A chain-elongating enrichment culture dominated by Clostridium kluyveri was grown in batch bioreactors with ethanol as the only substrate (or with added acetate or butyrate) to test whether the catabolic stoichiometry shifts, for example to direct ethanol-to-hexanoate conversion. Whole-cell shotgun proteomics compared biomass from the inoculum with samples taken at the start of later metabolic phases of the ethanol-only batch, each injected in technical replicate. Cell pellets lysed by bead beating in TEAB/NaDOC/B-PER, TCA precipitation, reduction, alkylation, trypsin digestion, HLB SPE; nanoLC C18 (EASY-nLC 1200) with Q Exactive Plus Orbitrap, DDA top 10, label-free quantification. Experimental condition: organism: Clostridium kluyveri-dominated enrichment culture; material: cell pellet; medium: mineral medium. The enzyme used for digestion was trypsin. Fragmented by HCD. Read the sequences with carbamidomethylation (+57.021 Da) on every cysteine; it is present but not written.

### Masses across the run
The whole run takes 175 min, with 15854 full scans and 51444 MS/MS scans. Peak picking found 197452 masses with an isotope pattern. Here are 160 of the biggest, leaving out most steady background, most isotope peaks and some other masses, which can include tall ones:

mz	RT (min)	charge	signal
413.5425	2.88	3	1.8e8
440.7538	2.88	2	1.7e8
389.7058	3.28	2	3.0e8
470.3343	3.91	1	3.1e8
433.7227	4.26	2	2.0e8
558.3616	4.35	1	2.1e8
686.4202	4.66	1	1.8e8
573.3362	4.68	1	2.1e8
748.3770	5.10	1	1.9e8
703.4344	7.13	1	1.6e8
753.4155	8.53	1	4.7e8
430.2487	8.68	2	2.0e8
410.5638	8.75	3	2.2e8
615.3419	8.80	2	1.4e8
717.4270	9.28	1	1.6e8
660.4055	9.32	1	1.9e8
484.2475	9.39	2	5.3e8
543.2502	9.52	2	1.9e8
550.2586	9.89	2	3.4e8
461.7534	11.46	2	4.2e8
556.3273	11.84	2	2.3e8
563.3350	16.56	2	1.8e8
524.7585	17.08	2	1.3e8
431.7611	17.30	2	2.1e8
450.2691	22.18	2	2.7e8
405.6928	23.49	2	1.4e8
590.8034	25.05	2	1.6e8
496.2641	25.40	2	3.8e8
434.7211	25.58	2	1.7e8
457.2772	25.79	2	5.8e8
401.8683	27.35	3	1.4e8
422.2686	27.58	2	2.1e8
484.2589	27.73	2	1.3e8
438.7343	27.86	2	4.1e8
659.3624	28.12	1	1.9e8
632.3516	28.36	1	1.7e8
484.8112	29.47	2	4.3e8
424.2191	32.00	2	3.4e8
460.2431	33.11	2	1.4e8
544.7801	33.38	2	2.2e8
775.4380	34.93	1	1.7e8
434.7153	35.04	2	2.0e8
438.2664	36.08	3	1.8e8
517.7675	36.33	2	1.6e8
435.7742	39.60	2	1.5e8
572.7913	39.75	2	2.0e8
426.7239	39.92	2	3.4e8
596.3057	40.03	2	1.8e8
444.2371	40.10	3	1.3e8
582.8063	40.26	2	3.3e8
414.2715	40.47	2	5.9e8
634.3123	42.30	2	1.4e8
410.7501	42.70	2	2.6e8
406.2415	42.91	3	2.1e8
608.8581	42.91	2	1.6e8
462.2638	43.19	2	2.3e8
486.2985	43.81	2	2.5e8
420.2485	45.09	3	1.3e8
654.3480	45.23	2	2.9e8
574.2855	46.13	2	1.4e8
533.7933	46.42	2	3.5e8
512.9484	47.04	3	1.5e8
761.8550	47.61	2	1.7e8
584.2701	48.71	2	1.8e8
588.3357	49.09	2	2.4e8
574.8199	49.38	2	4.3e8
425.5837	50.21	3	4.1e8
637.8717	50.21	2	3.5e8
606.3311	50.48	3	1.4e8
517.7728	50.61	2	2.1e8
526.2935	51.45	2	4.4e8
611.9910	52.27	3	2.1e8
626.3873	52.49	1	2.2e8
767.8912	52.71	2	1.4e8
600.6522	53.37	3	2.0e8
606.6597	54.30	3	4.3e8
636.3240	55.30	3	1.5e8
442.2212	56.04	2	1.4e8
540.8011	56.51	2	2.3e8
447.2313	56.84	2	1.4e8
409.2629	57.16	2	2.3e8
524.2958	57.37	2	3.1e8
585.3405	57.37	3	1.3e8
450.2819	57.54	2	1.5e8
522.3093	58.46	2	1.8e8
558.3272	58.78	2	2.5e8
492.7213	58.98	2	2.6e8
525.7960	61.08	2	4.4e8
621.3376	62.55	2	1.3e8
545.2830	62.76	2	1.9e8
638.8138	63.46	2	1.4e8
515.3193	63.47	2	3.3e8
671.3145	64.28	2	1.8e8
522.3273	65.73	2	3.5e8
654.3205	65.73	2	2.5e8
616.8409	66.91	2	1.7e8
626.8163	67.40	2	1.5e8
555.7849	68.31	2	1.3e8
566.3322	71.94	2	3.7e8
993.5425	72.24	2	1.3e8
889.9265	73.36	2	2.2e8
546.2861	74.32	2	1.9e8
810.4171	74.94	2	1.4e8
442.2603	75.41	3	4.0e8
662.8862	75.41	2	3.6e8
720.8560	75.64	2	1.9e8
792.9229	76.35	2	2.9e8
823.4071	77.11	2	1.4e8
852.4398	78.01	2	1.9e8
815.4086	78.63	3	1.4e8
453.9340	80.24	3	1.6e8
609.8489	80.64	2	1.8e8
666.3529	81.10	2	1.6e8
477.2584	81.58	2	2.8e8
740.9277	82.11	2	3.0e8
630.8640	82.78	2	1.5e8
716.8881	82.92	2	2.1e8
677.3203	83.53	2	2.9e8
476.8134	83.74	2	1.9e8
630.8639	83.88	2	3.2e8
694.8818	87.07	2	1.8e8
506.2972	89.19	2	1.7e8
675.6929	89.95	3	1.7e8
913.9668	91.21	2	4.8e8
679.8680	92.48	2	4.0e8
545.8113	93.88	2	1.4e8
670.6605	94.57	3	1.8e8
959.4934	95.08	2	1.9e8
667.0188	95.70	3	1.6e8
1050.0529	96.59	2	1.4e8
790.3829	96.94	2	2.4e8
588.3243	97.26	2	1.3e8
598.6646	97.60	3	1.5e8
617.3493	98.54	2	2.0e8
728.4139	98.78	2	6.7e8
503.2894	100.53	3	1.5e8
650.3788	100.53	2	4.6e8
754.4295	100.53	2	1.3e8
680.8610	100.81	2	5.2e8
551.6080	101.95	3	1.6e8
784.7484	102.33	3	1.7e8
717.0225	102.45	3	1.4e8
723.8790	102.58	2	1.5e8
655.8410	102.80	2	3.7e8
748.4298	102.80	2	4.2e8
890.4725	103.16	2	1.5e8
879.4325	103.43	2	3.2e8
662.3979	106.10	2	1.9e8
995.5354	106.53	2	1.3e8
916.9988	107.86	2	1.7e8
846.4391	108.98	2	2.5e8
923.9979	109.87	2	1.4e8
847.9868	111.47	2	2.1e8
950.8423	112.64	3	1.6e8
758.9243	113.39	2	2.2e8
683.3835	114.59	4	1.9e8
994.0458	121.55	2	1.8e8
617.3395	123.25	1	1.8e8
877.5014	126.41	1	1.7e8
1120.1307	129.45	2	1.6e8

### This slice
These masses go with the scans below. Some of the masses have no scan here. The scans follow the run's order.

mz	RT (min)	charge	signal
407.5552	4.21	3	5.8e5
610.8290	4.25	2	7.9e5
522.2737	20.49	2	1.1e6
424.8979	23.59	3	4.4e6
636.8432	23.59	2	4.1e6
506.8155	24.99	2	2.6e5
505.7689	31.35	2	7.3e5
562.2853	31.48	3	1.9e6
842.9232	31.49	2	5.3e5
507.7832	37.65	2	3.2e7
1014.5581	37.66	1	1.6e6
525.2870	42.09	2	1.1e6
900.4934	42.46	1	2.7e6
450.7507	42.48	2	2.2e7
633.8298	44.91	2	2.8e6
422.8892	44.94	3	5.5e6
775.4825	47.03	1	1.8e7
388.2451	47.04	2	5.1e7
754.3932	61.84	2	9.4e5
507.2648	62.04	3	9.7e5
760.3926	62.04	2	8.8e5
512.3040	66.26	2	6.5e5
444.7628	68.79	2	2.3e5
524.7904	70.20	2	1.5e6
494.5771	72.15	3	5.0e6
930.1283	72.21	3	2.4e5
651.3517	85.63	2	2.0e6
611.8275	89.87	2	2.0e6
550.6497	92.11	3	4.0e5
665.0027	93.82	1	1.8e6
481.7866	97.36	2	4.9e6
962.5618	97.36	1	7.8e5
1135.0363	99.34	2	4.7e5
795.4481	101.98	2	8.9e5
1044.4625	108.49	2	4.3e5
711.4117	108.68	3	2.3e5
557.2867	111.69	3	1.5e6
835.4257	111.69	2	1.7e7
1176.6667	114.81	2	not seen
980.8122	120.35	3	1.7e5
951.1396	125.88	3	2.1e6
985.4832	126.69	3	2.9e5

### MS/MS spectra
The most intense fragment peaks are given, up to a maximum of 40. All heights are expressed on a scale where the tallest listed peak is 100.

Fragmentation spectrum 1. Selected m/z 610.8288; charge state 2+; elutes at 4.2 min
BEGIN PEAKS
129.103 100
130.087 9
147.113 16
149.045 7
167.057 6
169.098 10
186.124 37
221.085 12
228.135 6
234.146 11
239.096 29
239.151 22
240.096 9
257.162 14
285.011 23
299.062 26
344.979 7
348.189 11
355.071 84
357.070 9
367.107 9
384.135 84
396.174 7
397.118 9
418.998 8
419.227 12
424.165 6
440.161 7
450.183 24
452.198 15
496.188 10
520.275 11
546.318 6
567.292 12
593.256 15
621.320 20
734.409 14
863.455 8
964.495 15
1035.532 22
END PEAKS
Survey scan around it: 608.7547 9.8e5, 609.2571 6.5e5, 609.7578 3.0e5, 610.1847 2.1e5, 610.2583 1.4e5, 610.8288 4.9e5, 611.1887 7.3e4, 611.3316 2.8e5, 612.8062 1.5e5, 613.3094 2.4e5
Suggested sequence: GKATEITTANSK
Certainty: 99%
Identified fragments: 129.103: y1-H2O | 186.124: b2 | 1035.532: y10 | 239.151: b3-H2O | 621.320: y6 | 147.113: y1 | 964.495: y9 | 734.409: y7 | 257.162: b3 | 419.227: y4 | 348.189: y3 | 520.275: y5 | 234.146: y2 | 169.098: b2-NH3 | 130.087: y1-NH3 | 863.455: y8

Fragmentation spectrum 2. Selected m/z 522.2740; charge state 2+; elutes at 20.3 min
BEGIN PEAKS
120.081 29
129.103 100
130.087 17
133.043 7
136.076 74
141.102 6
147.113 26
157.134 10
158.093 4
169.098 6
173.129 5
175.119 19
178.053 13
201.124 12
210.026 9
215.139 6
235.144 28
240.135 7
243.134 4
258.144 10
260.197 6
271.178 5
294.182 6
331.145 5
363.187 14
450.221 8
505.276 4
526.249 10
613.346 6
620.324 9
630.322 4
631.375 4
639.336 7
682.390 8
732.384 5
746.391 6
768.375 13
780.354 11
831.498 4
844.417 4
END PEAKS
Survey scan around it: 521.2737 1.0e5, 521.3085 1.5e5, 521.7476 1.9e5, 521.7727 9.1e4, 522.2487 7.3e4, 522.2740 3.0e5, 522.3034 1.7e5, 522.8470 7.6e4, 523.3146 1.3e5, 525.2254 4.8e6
Suggested sequence: FKEIYSEK
Certainty: 99%
Identified fragments: 129.103: y1-H2O | 136.076: immonium Y | 120.081: immonium F | 147.113: y1 | 130.087: y1-NH3 | 363.187: y3 | 768.375: y6 | 526.249: y4 | 258.144: y2-H2O | 639.336: y5

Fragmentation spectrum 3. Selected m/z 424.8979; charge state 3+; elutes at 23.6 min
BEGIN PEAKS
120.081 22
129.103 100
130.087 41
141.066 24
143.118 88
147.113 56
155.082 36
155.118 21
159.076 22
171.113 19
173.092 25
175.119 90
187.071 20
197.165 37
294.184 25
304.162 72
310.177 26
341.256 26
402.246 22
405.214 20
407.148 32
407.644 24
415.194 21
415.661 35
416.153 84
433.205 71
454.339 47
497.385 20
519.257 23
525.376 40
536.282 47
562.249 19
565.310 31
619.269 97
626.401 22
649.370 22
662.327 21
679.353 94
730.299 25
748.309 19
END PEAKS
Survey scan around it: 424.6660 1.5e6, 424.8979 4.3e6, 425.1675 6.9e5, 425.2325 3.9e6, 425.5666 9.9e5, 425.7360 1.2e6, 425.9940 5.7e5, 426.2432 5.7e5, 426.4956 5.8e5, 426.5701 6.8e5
Suggested sequence: KIVLAEGEEER
Certainty: 99%
Identified fragments: 619.269: y5 | 175.119: y1 | 304.162: y2 | 433.205: y3 | 454.339: b4 | 525.376: b5 | 341.256: b3 | 730.299: y6-H2O | 415.194: y3-H2O | 497.385: a5 | 562.249: y4 | 748.309: y6

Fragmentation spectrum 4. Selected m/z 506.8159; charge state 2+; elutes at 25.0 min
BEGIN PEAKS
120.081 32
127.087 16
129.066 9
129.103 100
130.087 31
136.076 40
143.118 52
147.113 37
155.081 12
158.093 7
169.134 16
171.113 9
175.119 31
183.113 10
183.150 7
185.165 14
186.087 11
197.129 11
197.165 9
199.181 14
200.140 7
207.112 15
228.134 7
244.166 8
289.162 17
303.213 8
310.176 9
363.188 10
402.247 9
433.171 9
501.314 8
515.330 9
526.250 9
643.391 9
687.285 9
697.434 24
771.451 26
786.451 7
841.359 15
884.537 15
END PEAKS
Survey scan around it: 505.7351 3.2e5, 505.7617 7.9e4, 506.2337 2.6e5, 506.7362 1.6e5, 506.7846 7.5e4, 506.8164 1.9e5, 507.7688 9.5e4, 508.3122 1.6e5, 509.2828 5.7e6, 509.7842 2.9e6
Suggested sequence: KIQQLLGGR
Certainty: 99%
Identified fragments: 175.119: y1 | 771.451: y7 | 289.162: y3 | 884.537: y8 | 515.330: y5 | 643.391: y6 | 402.247: y4 | 158.093: y1-NH3

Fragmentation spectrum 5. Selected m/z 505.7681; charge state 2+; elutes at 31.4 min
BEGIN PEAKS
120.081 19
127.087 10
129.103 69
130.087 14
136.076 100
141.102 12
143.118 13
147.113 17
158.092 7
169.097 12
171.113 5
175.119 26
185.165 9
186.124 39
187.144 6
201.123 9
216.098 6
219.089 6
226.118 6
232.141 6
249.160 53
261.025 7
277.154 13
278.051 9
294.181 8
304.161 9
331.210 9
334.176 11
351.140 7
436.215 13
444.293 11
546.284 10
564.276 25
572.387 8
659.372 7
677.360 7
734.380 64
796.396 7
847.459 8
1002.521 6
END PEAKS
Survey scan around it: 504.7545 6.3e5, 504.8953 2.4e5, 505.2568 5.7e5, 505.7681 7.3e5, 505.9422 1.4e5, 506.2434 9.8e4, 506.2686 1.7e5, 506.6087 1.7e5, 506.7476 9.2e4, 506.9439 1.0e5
Suggested sequence: YLGIQSSSR
Certainty: 99%
Identified fragments: 136.076: immonium Y | 734.380: y7 | 249.160: a2 | 175.119: y1 | 564.276: y5 | 143.118: internal LG-CO | 277.154: b2 | 436.215: y4 | 334.176: b3 | 847.459: y8 | 158.092: y1-NH3 | 677.360: y6 | 216.098: internal QS | 171.113: internal LG
Likely interfering peptide: GKISQEDADKIVGR (3+), giving 186.124: b2 | 232.141: y2 | 331.210: y3 | 444.293: y4 | 572.387: y5 | 1002.521: y9

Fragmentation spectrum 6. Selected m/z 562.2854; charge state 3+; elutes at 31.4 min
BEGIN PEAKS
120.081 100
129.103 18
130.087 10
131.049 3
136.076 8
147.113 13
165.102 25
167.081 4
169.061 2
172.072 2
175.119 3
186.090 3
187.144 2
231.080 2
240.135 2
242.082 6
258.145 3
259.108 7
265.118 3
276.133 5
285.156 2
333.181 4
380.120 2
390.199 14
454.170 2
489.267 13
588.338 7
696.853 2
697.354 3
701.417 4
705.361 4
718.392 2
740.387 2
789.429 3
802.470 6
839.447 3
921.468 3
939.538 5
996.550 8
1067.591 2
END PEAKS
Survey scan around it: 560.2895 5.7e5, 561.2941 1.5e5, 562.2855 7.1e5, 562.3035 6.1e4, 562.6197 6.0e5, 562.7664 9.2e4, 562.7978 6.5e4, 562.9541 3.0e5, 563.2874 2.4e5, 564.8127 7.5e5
Suggested sequence: FQGGNNAGHTLVVGGEK
Certainty: 99%
Identified fragments: 120.081: immonium F | 129.103: y1-H2O | 390.199: y4 | 489.267: y5 | 147.113: y1 | 130.087: y1-NH3 | 996.550: y10 | 588.338: y6 | 259.108: b2-NH3 | 802.470: y8 | 276.133: b2 | 939.538: y9 | 705.361: b15(2+) | 701.417: y7 | 333.181: y3 | 258.145: y2-H2O | 697.354: y15-NH3(2+) M+1 | 172.072: internal GN | 1067.591: y11 | 696.853: y15-NH3(2+)

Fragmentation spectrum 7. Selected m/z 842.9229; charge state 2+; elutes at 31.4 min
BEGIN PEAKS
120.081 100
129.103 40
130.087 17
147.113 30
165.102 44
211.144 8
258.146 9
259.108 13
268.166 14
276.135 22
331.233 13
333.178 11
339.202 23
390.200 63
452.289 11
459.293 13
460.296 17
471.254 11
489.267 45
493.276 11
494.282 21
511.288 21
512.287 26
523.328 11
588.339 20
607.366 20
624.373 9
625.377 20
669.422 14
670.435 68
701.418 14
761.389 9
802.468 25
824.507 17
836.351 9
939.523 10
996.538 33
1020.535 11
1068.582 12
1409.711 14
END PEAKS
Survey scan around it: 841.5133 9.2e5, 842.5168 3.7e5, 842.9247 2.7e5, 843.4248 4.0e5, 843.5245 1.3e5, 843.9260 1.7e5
The same neutral mass as scan 6, at another charge and at about the same time. Recurring here: scan 6's y3, y4, y5, y6, y7, y8, y9 and y10.
Suggested sequence: FQGGNNAGHTLVVGGEK
Certainty: 99%
Identified fragments: 120.081: immonium F | 390.200: y4 | 489.267: y5 | 129.103: y1-H2O | 996.538: y10 | 147.113: y1 | 802.468: y8 | 276.135: b2 | 588.339: y6 | 130.087: y1-NH3 | 701.418: y7 | 1409.711: b15 | 259.108: b2-NH3 | 333.178: y3 | 471.254: y5-H2O | 939.523: y9 | 258.146: y2-H2O

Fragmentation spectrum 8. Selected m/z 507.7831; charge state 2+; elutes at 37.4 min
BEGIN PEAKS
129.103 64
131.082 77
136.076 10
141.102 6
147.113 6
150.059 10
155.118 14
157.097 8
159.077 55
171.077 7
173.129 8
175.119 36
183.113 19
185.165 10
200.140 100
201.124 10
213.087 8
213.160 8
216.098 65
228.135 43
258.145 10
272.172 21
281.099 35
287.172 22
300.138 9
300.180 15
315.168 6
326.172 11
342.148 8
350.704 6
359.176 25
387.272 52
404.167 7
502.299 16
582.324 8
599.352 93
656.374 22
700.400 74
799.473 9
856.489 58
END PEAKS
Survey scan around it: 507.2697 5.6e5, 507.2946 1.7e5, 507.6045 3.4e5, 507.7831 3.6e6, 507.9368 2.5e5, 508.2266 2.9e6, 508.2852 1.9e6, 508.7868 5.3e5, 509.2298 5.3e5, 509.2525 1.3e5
Suggested sequence: SAGVTPDLVR
Certainty: 99%
Identified fragments: 599.352: y5 | 131.082: a2 | 700.400: y6 | 216.098: b3 | 129.103: internal GV-CO | 856.489: y8 | 159.077: b2 | 387.272: y3 | 228.135: internal AGV | 175.119: y1 | 287.172: a4 | 183.113: internal VT-H2O | 502.299: y4 | 300.180: y5(2+) | 326.172: internal PDL | 185.165: internal LV-CO | 258.145: internal GVT | 201.124: internal VT | 799.473: y7 | 213.160: internal LV | 213.087: internal PD | 157.097: internal GV | 173.129: internal VT-CO | 582.324: y5-NH3 | 350.704: y6(2+) | 315.168: b4

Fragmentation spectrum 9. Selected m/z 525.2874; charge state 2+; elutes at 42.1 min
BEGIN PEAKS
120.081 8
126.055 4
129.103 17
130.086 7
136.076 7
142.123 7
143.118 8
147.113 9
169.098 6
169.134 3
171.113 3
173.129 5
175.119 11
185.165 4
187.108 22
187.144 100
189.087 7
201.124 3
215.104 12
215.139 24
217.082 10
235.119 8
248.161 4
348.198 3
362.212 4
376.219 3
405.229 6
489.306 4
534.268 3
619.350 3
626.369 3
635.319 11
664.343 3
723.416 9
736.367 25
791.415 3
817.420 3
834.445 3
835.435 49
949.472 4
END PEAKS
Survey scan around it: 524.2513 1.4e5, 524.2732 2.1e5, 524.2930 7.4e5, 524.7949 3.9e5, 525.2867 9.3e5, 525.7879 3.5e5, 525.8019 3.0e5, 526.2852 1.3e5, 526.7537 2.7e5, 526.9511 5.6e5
Suggested sequence: TIVTTEMVR
Certainty: 98%
Identified fragments: 187.144: a2 | 835.435: y7 | 736.367: y6 | 215.139: b2 | 175.119: y1 | 635.319: y5 | 405.229: y3 | 173.129: internal VT-CO | 817.420: y7-H2O | 201.124: internal VT | 534.268: y4

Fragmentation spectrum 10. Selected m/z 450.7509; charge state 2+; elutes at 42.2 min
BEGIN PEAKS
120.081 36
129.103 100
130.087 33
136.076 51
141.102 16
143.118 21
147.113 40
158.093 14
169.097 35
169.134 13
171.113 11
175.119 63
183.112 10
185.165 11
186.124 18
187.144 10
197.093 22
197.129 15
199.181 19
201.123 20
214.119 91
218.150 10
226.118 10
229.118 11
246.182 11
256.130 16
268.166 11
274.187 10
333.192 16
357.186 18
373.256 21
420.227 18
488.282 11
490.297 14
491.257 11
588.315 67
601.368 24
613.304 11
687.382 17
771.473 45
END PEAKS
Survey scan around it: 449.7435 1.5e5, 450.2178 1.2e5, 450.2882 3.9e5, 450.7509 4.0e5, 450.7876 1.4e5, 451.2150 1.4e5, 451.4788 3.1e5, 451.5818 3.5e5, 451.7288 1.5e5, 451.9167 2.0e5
Suggested sequence: VNVPASWK
Certainty: 99%
Identified fragments: 129.103: y1-H2O | 214.119: b2 | 588.315: y5 | 147.113: y1 | 130.087: y1-NH3 | 197.093: b2-NH3 | 186.124: a2 | 420.227: y3 | 687.382: y6 | 256.130: internal PAS | 333.192: y2 | 268.166: internal VPA | 491.257: y4

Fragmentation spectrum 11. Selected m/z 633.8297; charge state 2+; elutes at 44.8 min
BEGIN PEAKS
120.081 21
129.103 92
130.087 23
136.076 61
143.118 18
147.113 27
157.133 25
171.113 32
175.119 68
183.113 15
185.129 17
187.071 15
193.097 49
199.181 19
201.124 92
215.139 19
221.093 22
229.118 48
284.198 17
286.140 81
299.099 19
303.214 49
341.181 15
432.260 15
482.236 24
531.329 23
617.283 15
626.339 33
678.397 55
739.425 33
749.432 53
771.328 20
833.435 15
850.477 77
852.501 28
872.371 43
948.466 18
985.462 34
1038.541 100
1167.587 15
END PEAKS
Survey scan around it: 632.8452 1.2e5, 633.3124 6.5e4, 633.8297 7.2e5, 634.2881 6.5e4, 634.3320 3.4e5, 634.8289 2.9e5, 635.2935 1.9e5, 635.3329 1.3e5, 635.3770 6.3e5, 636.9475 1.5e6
Suggested sequence: VEGMTAFVEKR
Certainty: 99%
Identified fragments: 1038.541: y9 | 201.124: a2 | 286.140: b3 | 850.477: y7 | 175.119: y1 | 678.397: y5 | 749.432: y6 | 303.214: y2 | 229.118: b2 | 531.329: y4 | 120.081: immonium F | 432.260: y3 | 1167.587: y10 | 187.071: internal EG

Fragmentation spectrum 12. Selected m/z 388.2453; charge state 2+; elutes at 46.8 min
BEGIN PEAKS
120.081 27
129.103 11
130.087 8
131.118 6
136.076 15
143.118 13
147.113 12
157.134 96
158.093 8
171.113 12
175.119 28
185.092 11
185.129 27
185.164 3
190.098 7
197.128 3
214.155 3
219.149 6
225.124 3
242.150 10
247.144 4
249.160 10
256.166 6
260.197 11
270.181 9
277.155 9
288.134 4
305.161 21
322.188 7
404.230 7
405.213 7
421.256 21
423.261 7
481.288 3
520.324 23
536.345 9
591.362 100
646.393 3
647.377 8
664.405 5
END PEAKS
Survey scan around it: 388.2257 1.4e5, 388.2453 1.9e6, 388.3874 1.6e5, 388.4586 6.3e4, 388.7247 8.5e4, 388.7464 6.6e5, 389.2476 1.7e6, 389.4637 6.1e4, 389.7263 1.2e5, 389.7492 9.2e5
Suggested sequence: AIAVVFR
Certainty: 99%
Identified fragments: 591.362: y5 | 157.134: a2 | 175.119: y1 | 120.081: immonium F | 185.129: b2 | 520.324: y4 | 305.161: y2-NH3 | 421.256: y3 | 143.118: internal AV-CO | 171.113: internal AV | 270.181: internal AVV | 158.093: y1-NH3 | 322.188: y2 | 404.230: y3-NH3 | 256.166: b3 | 219.149: internal VF-CO | 247.144: internal VF

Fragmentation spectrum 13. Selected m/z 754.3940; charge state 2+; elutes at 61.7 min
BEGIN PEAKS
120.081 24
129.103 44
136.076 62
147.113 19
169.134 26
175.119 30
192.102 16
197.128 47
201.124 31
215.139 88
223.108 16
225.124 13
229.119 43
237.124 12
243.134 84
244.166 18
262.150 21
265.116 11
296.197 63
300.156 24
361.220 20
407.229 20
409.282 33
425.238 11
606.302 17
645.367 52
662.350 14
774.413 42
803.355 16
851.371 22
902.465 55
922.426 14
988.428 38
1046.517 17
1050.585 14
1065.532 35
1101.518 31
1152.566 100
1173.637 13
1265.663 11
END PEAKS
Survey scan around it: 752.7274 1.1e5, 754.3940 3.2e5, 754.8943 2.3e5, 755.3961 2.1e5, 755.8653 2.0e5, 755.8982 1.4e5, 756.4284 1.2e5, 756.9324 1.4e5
Suggested sequence: ELISYQEGQVVSR
Certainty: 99%
Identified fragments: 1152.566: y10 | 215.139: a2 | 243.134: b2 | 136.076: immonium Y | 902.465: y8 | 645.367: y6 | 774.413: y7 | 1065.532: y9 | 201.124: internal IS | 175.119: y1 | 262.150: y2 | 361.220: y3 | 225.124: b2-H2O | 425.238: b4-H2O | 1265.663: y11

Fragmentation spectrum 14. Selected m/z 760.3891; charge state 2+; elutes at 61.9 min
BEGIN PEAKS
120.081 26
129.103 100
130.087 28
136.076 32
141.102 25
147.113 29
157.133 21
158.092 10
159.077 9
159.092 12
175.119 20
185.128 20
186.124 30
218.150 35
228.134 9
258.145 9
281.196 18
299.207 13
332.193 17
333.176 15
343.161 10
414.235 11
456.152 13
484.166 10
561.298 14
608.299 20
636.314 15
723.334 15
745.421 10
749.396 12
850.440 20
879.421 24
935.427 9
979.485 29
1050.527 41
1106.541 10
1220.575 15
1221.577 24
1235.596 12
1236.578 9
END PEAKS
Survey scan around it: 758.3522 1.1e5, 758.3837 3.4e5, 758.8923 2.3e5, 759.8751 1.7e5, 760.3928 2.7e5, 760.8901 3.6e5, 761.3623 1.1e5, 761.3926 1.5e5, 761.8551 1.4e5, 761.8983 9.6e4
Suggested sequence: GKLDNLGVN[+0.9840]FENAK
Certainty: 90%
Alternatives: GKLDNLGVNFEN[+0.9840]AK (confidence 10%)
Localization is not certain.
Identified fragments for the first candidate: 129.103: y1-H2O | 218.150: y2 | 186.124: b2 | 147.113: y1 | 130.087: y1-NH3 | 120.081: immonium F | 879.421: y8 | 1221.577: y11 | 608.299: y5 | 281.196: b3-H2O | 332.193: y3 | 723.334: y6 | 299.207: b3 | 414.235: b4 | 343.161: internal LDN | 1106.541: y10

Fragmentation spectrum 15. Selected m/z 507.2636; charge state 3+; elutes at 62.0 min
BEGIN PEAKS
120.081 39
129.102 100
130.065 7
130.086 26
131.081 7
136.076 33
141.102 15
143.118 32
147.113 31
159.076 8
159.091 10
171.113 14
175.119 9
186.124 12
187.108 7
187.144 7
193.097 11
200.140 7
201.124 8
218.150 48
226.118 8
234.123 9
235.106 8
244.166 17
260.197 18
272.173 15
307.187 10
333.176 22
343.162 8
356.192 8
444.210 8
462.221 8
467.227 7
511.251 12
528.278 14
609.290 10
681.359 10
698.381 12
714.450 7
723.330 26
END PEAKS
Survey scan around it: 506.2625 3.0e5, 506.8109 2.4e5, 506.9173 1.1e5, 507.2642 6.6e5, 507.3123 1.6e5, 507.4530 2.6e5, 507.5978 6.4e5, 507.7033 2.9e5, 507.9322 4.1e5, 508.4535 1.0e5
The same neutral mass as scan 14, at another charge and at about the same time. A modification may sit on another residue here, which would move the fragments between the two sites. Recurring here: scan 14's b2, y1, y2 and y6.
Suggested sequence: GKLDNLGVNFEN[+0.9840]AK
Certainty: 99%
Identified fragments: 129.102: y1-H2O | 218.150: y2 | 120.081: immonium F | 143.118: internal LG-CO | 147.113: y1 | 723.330: y6 | 130.086: y1-NH3 | 333.176: y3 | 141.102: b3-H2O(2+) | 528.278: b5 | 171.113: internal LG | 698.381: b7 | 186.124: b2 | 511.251: b5-NH3 | 609.290: y5 | 681.359: b7-NH3 | 444.210: y4-H2O | 343.162: internal LDN | 201.124: y2-NH3 | 462.221: y4 | 200.140: y2-H2O

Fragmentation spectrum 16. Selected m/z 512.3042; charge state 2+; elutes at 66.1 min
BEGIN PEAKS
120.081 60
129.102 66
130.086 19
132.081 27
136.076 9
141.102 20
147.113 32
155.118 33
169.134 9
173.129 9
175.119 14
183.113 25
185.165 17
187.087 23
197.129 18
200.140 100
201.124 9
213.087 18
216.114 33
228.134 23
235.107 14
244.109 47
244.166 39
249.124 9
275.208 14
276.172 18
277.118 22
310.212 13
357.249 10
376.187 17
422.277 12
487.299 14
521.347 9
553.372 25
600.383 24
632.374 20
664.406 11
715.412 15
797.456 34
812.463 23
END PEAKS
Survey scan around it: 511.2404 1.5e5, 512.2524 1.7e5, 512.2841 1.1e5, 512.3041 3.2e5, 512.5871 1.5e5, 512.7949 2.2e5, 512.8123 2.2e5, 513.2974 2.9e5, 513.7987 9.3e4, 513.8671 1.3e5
Suggested sequence: GWVQPVLPK
Certainty: 99%
Identified fragments: 129.102: y1-H2O | 244.109: b2 | 244.166: y2 | 216.114: a2 | 147.113: y1 | 553.372: y5 | 130.086: y1-NH3 | 310.212: internal PVL | 664.406: y6-NH3 | 357.249: y3

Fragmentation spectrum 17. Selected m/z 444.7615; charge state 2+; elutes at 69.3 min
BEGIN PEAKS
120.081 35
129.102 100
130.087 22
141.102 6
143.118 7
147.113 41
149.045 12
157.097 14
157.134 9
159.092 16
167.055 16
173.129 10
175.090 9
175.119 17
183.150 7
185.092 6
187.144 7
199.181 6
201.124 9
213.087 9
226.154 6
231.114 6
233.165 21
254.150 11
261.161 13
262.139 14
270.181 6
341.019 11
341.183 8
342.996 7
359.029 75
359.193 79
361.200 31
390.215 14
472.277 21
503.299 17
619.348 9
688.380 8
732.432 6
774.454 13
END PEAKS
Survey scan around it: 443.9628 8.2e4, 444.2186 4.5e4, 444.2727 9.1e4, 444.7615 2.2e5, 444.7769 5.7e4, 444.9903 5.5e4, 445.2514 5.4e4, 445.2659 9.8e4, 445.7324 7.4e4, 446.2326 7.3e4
Suggested sequence: GVLFLPDK
Certainty: 99%
Identified fragments: 129.102: a2 | 359.193: y3 | 147.113: y1 | 120.081: immonium F | 130.087: y1-NH3 | 472.277: y4 | 233.165: internal LF-CO | 262.139: y2 | 157.097: b2 | 261.161: internal LF | 619.348: y5 | 213.087: internal PD | 341.183: y3-H2O | 270.181: b3 | 732.432: y6 | 185.092: internal PD-CO

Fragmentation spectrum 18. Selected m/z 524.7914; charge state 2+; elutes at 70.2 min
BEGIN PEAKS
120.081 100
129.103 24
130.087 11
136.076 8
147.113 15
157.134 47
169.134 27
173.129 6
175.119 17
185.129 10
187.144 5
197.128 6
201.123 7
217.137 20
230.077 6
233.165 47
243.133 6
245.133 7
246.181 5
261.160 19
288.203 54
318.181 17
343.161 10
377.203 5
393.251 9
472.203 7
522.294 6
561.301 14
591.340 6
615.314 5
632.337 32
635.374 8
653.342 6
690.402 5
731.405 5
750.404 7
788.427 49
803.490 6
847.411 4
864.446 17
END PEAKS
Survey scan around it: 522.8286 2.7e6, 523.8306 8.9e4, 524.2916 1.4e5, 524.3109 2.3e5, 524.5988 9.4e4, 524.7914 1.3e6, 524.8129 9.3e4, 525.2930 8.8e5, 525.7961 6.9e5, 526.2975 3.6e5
Suggested sequence: FLGVAGTDLR
Certainty: 99%
Identified fragments: 120.081: immonium F | 288.203: y2 | 788.427: y8 | 233.165: a2 | 632.337: y6 | 261.160: b2 | 175.119: y1 | 318.181: b3 | 561.301: y5 | 731.405: y7 | 615.314: y6-NH3

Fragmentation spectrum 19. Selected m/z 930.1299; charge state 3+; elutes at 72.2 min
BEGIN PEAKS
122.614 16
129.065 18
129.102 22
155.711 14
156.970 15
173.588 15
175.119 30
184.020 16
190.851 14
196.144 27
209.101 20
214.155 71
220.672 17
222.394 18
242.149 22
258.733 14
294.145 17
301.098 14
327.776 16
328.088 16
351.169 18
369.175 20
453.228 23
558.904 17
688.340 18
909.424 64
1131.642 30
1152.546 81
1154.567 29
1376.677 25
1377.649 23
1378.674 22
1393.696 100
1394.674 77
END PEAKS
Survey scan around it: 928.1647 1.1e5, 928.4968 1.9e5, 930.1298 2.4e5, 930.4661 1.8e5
Suggested sequence: unassigned

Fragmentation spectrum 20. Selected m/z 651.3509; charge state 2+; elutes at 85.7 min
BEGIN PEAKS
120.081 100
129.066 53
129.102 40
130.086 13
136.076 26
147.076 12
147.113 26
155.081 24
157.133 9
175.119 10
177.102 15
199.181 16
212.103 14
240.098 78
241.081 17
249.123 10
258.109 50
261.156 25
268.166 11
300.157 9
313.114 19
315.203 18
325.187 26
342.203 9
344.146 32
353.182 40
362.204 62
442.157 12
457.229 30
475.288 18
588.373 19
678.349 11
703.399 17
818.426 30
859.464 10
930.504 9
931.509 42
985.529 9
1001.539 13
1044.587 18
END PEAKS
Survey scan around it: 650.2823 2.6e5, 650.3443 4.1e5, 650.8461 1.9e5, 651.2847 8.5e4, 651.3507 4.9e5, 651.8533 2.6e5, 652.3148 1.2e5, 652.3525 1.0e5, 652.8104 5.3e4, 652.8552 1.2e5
Suggested sequence: EQILDDLITNK
Certainty: 99%
Identified fragments: 240.098: b2-H2O | 362.204: y3 | 258.109: b2 | 931.509: y8 | 353.182: b3-H2O | 129.102: y1-H2O | 344.146: internal LDD | 457.229: internal ILDD | 818.426: y7 | 147.113: y1 | 261.156: y2 | 588.373: y5 | 1044.587: y9 | 475.288: y4 | 703.399: y6 | 241.081: b2-NH3 | 130.086: y1-NH3 | 342.203: internal ILD

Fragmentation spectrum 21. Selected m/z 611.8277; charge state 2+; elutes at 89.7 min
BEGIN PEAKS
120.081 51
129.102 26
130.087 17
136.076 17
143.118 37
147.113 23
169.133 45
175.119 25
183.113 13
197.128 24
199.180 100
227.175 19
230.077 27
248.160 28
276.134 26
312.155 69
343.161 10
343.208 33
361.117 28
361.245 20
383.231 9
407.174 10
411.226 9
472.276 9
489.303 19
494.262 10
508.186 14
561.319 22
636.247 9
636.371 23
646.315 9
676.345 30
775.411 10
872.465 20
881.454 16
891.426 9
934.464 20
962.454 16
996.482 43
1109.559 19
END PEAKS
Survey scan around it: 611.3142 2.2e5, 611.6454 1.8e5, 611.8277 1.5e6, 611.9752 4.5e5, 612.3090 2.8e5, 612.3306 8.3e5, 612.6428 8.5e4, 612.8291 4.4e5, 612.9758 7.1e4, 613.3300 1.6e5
Suggested sequence: ILDNMFQITK
Certainty: 99%
Identified fragments: 199.180: a2 | 120.081: immonium F | 996.482: y8 | 248.160: y2 | 361.117: internal DNM | 230.077: internal DN | 276.134: internal FQ | 129.102: y1-H2O | 147.113: y1 | 636.371: y5 | 361.245: y3 | 1109.559: y9 | 489.303: y4 | 227.175: b2 | 130.087: y1-NH3 | 881.454: y7 | 508.186: internal DNMF | 407.174: internal MFQ | 343.161: internal LDN | 472.276: y4-NH3

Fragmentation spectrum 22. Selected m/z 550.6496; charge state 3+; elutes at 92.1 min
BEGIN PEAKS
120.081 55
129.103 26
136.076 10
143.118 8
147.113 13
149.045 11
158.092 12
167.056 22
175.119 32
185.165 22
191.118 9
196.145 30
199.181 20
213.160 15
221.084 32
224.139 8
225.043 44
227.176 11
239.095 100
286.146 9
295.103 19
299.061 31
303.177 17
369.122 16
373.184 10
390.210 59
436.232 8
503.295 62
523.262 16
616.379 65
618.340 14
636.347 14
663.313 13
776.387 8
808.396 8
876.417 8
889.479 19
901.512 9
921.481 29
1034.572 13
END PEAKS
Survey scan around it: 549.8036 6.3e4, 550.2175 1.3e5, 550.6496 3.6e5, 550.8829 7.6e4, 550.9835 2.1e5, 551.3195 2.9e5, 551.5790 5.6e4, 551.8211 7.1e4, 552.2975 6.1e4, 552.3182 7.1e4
Suggested sequence: LNHASIIDGILLSGAR
Certainty: 99%
Identified fragments: 616.379: y6 | 503.295: y5 | 390.210: y4 | 175.119: y1 | 921.481: b9 | 303.177: y3 | 523.262: b5 | 618.340: b6-H2O | 636.347: b6 | 1034.572: b10 | 158.092: y1-NH3 | 373.184: y4-NH3 | 901.512: y9 | 436.232: b4

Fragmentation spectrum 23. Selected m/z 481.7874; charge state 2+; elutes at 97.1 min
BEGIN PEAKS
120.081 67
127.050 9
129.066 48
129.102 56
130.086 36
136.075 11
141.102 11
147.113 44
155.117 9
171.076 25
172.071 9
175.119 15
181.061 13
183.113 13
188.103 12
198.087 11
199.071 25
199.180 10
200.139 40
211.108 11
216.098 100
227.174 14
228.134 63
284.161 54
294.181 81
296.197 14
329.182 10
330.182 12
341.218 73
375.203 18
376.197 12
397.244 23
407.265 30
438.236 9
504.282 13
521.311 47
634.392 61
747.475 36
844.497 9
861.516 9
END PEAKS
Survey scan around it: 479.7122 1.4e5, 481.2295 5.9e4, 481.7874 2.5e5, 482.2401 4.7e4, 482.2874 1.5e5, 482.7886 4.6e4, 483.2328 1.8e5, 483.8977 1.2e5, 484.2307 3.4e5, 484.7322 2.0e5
Suggested sequence: TNLLNLFK
Certainty: 99%
Identified fragments: 216.098: b2 | 294.181: y2 | 341.218: internal NLL | 120.081: immonium F | 228.134: internal NL | 634.392: y5 | 129.102: y1-H2O | 521.311: y4 | 147.113: y1 | 200.139: internal NL-CO | 130.086: y1-NH3 | 747.475: y6 | 407.265: y3 | 199.071: b2-NH3 | 375.203: internal NLF | 227.174: internal LL | 504.282: y4-NH3 | 188.103: a2 | 198.087: b2-H2O | 329.182: b3 | 199.180: internal LL-CO | 844.497: y7-NH3 | 861.516: y7

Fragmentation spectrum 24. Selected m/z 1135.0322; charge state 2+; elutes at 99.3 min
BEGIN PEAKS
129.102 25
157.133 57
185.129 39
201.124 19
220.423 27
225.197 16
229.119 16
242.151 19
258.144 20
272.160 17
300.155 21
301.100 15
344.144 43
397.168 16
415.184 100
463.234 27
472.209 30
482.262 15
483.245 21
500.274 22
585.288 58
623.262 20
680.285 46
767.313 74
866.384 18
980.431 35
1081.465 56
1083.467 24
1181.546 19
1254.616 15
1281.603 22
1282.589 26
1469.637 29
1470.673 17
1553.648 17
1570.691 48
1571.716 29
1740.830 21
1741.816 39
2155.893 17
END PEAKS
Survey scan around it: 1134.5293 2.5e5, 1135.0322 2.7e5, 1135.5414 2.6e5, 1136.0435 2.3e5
Suggested sequence: ALDDIGITGMTVTNVSGCGMQK selected as M+1
Certainty: 99%
Identified fragments: 415.184: b4 | 767.313: y7 | 585.288: b6 | 157.133: a2 | 1081.465: y10 | 1570.691: y15 | 680.285: y6 | 344.144: internal LDD | 185.129: b2 | 980.431: y9 | 1469.637: y14 | 463.234: y4 | 129.102: y1-H2O | 1281.603: y12 | 300.155: b3 | 1740.830: y17 | 623.262: y5 | 258.144: y2-NH3 | 201.124: internal TV | 866.384: y8 | 272.160: a3 | 229.119: internal LD | 397.168: b4-H2O

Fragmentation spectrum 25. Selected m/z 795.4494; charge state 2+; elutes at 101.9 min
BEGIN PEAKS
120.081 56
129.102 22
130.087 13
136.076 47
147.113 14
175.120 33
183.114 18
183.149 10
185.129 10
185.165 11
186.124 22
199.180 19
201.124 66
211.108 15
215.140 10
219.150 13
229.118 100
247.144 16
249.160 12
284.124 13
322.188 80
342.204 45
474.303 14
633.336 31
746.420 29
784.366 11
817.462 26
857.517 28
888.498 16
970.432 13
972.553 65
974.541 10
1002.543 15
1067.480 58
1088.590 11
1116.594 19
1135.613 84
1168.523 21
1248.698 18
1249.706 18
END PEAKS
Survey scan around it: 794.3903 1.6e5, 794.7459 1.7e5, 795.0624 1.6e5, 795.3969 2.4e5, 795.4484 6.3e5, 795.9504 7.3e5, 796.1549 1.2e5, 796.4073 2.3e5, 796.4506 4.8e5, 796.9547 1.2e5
Suggested sequence: EVIIYN[+0.9840]GNVISLVR
Certainty: 98%
Identified fragments: 229.118: b2 | 1135.613: y10 | 201.124: a2 | 972.553: y9 | 136.076: immonium Y | 342.204: b3 | 175.120: y1 | 857.517: y8 | 1116.594: b10 | 1249.706: y11 M+1 | 1248.698: y11 | 211.108: b2-H2O | 474.303: y4

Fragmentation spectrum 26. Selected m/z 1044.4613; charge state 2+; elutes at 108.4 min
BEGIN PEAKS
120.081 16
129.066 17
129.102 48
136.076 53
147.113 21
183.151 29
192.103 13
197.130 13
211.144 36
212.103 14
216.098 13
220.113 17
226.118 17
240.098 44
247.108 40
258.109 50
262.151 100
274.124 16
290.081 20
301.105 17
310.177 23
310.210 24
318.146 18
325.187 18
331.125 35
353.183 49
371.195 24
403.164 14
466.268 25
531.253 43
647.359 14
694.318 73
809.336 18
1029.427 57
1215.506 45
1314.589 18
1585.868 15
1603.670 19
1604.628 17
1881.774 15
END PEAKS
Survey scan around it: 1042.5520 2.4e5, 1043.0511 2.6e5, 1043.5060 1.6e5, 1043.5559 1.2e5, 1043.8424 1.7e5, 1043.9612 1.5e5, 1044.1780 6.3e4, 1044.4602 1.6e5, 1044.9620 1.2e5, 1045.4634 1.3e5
Suggested sequence: EQLLCEVWGYDYPGDSR selected as M+1
Certainty: 99%
Identified fragments: 262.151: y2 | 694.318: y6 | 1029.427: y9 | 136.076: immonium Y | 258.109: b2 | 353.183: b3-H2O | 1215.506: y10 | 240.098: b2-H2O | 531.253: y5 | 466.268: b4-H2O | 371.195: b3 | 290.081: internal CE | 1603.670: y13 | 318.146: internal YPG | 1314.589: y11 | 809.336: y7 | 274.124: internal LC | 403.164: internal LCE

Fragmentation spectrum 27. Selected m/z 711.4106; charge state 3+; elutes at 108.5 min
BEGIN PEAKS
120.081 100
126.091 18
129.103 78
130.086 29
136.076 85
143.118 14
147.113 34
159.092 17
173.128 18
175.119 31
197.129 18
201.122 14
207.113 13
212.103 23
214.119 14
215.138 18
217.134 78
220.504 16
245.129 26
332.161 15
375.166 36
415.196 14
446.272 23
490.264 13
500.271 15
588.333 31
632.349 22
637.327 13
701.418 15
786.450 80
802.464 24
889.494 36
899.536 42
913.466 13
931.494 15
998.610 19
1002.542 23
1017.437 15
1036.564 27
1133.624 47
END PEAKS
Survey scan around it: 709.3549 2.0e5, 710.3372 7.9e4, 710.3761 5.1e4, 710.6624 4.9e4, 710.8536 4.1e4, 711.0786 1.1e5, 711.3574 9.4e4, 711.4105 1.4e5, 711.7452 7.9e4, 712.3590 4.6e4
Suggested sequence: IGLKPNYIVPFSTIAQLEK selected as M+1
Certainty: 99%
Identified fragments: 120.081: immonium F | 136.076: immonium Y | 786.450: b7 | 129.103: y1-H2O | 217.134: internal PF-CO | 1133.624: y10 | 899.536: b8 | 889.494: y8 | 375.166: internal PNY | 147.113: y1 | 588.333: y5 | 130.086: y1-NH3 | 1036.564: y9 | 245.129: internal PF | 802.464: y7 | 212.103: internal PN | 998.610: b9 | 215.138: internal TI | 197.129: internal VP | 701.418: y6 | 332.161: internal PFS | 500.271: y4-NH3 | 143.118: a2 | 490.264: internal NYIV

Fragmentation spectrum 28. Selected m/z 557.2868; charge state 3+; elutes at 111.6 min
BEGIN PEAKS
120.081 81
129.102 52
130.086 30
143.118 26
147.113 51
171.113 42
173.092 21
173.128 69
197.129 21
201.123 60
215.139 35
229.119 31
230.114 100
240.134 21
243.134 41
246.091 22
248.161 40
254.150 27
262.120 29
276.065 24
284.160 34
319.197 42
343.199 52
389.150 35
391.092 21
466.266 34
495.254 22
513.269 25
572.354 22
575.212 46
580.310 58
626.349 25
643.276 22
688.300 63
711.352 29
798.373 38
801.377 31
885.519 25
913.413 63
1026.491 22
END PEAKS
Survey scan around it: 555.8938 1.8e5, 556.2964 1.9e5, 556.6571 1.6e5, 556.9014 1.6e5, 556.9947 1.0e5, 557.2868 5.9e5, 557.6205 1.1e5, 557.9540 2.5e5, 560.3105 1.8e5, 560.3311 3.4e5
Suggested sequence: TQLTSILDSMNFATK
Certainty: 99%
Identified fragments: 230.114: b2 | 120.081: immonium F | 173.128: internal SI-CO | 913.413: y8 | 201.123: internal SI | 580.310: y5 | 129.102: y1-H2O | 343.199: b3 | 147.113: y1 | 319.197: y3 | 248.161: y2 | 798.373: y7 | 215.139: internal LT | 466.266: y4 | 229.119: internal LD | 130.086: y1-NH3 | 262.120: internal NF | 711.352: y6 | 513.269: b5-H2O | 626.349: b6-H2O | 246.091: internal MN | 1026.491: y9 | 197.129: internal LT-H2O | 173.092: internal AT

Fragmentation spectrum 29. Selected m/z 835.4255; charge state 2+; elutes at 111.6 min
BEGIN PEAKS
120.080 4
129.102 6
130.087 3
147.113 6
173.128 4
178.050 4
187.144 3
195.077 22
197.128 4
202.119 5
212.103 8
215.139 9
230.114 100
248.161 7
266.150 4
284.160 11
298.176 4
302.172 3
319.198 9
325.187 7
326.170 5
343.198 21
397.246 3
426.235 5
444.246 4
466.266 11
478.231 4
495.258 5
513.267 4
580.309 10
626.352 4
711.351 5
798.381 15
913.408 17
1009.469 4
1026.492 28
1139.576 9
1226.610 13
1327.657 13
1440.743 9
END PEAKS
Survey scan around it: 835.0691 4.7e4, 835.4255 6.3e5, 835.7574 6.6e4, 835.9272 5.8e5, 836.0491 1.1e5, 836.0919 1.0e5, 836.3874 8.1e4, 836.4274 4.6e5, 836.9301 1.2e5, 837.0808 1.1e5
The same neutral mass as scan 28, in a different charge state and at about the same time. Recurring here: scan 28's y2, y3, y4, y5, y6, y7, y8 and y9.
Suggested sequence: TQLTSILDSMNFATK
Certainty: 99%
Identified fragments: 230.114: b2 | 1026.492: y9 | 343.198: b3 | 913.408: y8 | 798.381: y7 | 1226.610: y11 | 1327.657: y12 | 466.266: y4 | 580.309: y5 | 215.139: internal LT | 319.198: y3 | 1139.576: y10 | 1440.743: y13 | 212.103: b2-H2O | 248.161: y2 | 325.187: b3-H2O | 147.113: y1 | 129.102: y1-H2O | 326.170: b3-NH3 | 426.235: b4-H2O | 202.119: a2 | 711.351: y6 | 120.080: immonium F | 197.128: internal LT-H2O | 513.267: b5-H2O | 444.246: b4 | 626.352: b6-H2O | 1009.469: y9-NH3 | 187.144: internal LT-CO | 130.087: y1-NH3 | 302.172: y3-NH3

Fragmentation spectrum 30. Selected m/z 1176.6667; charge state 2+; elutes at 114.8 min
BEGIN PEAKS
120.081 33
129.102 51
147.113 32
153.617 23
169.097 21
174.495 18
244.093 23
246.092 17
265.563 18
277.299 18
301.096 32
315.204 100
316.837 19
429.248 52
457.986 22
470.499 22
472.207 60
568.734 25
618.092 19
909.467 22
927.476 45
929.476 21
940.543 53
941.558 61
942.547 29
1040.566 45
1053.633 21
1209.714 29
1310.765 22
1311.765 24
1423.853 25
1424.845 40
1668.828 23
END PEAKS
Suggested sequence: VENELDKVLTGVLPITSINPAK selected as M+2
Certainty: 90%
Identified fragments: 315.204: y3 | 472.207: b4 | 940.543: y9 | 429.248: y4 | 129.102: y1-H2O | 1040.566: b9 | 927.476: b8 | 1424.845: y14 M+1 | 147.113: y1 | 1209.714: y12 | 1423.853: y14 | 1311.765: y13 M+1 | 244.093: internal EN | 1310.765: y13 | 909.467: b8-H2O | 169.097: internal PA | 1053.633: y10

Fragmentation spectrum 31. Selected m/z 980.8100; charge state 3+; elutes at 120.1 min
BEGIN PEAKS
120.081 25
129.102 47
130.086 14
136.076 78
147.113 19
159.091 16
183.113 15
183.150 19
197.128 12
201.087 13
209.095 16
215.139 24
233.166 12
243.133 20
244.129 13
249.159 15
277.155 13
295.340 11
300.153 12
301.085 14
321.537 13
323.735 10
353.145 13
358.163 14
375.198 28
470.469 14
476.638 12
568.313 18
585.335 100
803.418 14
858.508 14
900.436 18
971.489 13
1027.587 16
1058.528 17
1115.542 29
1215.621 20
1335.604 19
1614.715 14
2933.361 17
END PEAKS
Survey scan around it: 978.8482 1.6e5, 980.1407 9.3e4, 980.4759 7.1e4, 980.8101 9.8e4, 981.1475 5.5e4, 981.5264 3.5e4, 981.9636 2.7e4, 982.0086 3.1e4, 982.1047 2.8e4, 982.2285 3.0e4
Suggested sequence: VKDYDLDEEVEYLIVGSAEADPINNK selected as M+2
Certainty: 90%
Identified fragments: 585.335: y5 | 136.076: immonium Y | 129.102: y1-H2O | 1115.542: y11 | 375.198: y3 | 1335.604: b11 | 147.113: y1 | 568.313: y5-NH3 | 900.436: y8 | 1058.528: y10 | 249.159: internal YL-CO | 130.086: y1-NH3 | 358.163: internal LDE | 201.087: internal AE | 244.129: y2-NH3 | 971.489: y9 | 277.155: internal YL

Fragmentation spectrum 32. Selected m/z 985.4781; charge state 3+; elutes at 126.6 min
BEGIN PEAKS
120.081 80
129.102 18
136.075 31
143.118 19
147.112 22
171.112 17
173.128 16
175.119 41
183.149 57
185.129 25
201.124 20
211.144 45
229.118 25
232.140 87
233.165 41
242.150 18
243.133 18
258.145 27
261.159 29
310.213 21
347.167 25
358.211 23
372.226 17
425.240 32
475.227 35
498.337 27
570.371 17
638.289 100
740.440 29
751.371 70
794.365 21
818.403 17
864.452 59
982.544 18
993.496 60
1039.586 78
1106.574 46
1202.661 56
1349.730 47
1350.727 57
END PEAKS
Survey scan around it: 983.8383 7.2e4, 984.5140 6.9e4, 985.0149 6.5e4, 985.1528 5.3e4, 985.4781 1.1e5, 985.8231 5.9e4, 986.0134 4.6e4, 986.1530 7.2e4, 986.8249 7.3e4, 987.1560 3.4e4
Suggested sequence: LFPIVDSQSSDSASLDN[+0.9840]ALELLYQDGR
Certainty: 55%
Alternatives: LFPIVDSQ[+0.9840]SSDSASLDNALELLYQDGR (confidence 25%); LFPIVDSQSSDSASLDNALELLYQDGR selected as M+1 (confidence 10%)
Deamidation and a 13C precursor both add about 1 Da.
Identified fragments for the first candidate: 638.289: y5 | 232.140: y2 | 120.081: immonium F | 751.371: y6 | 993.496: y8 | 864.452: y7 | 183.149: internal PI-CO | 1106.574: y9 | 211.144: internal PI | 175.119: y1 | 233.165: a2 | 475.227: y4 | 425.240: internal PIVD | 136.075: immonium Y | 261.159: b2 | 185.129: internal AL | 347.167: y3 | 229.118: internal LD | 358.211: b3 | 310.213: internal PIV | 201.124: internal SL | 243.133: internal LE | 570.371: b5 | 173.128: internal SL-CO

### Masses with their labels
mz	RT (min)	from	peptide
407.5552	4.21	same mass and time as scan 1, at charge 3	GKATEITTANSK
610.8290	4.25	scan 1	GKATEITTANSK
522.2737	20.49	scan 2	FKEIYSEK
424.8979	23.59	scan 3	KIVLAEGEEER
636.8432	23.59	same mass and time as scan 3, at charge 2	KIVLAEGEEER
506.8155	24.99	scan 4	KIQQLLGGR
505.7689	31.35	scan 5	YLGIQSSSR
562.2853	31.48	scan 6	FQGGNNAGHTLVVGGEK
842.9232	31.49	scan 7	FQGGNNAGHTLVVGGEK
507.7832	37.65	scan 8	SAGVTPDLVR
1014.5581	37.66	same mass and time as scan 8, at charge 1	SAGVTPDLVR
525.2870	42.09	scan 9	TIVTTEMVR
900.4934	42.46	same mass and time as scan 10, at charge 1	VNVPASWK
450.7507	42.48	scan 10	VNVPASWK
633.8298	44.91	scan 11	VEGMTAFVEKR
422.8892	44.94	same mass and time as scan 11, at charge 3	VEGMTAFVEKR
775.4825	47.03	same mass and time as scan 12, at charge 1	AIAVVFR
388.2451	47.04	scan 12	AIAVVFR
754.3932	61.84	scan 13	ELISYQEGQVVSR
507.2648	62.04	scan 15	GKLDNLGVNFEN[+0.9840]AK
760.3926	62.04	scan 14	GKLDNLGVN[+0.9840]FENAK (site uncertain)
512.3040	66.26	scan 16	GWVQPVLPK
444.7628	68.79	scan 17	GVLFLPDK
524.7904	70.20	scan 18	FLGVAGTDLR
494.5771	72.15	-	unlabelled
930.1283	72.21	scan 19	unlabelled
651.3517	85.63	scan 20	EQILDDLITNK
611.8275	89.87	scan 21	ILDNMFQITK
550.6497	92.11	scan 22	LNHASIIDGILLSGAR
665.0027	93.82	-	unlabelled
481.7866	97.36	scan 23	TNLLNLFK
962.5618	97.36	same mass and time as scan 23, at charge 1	TNLLNLFK
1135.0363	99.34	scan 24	ALDDIGITGMTVTNVSGCGMQK selected as M+1
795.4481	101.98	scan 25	EVIIYN[+0.9840]GNVISLVR
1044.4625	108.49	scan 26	EQLLCEVWGYDYPGDSR selected as M+1
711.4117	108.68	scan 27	IGLKPNYIVPFSTIAQLEK selected as M+1
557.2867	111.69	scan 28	TQLTSILDSMNFATK
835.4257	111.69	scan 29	TQLTSILDSMNFATK
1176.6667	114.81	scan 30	VENELDKVLTGVLPITSINPAK selected as M+2
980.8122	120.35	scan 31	VKDYDLDEEVEYLIVGSAEADPINNK selected as M+2
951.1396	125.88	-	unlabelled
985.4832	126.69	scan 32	LFPIVDSQSSDSASLDN[+0.9840]ALELLYQDGR (uncertain)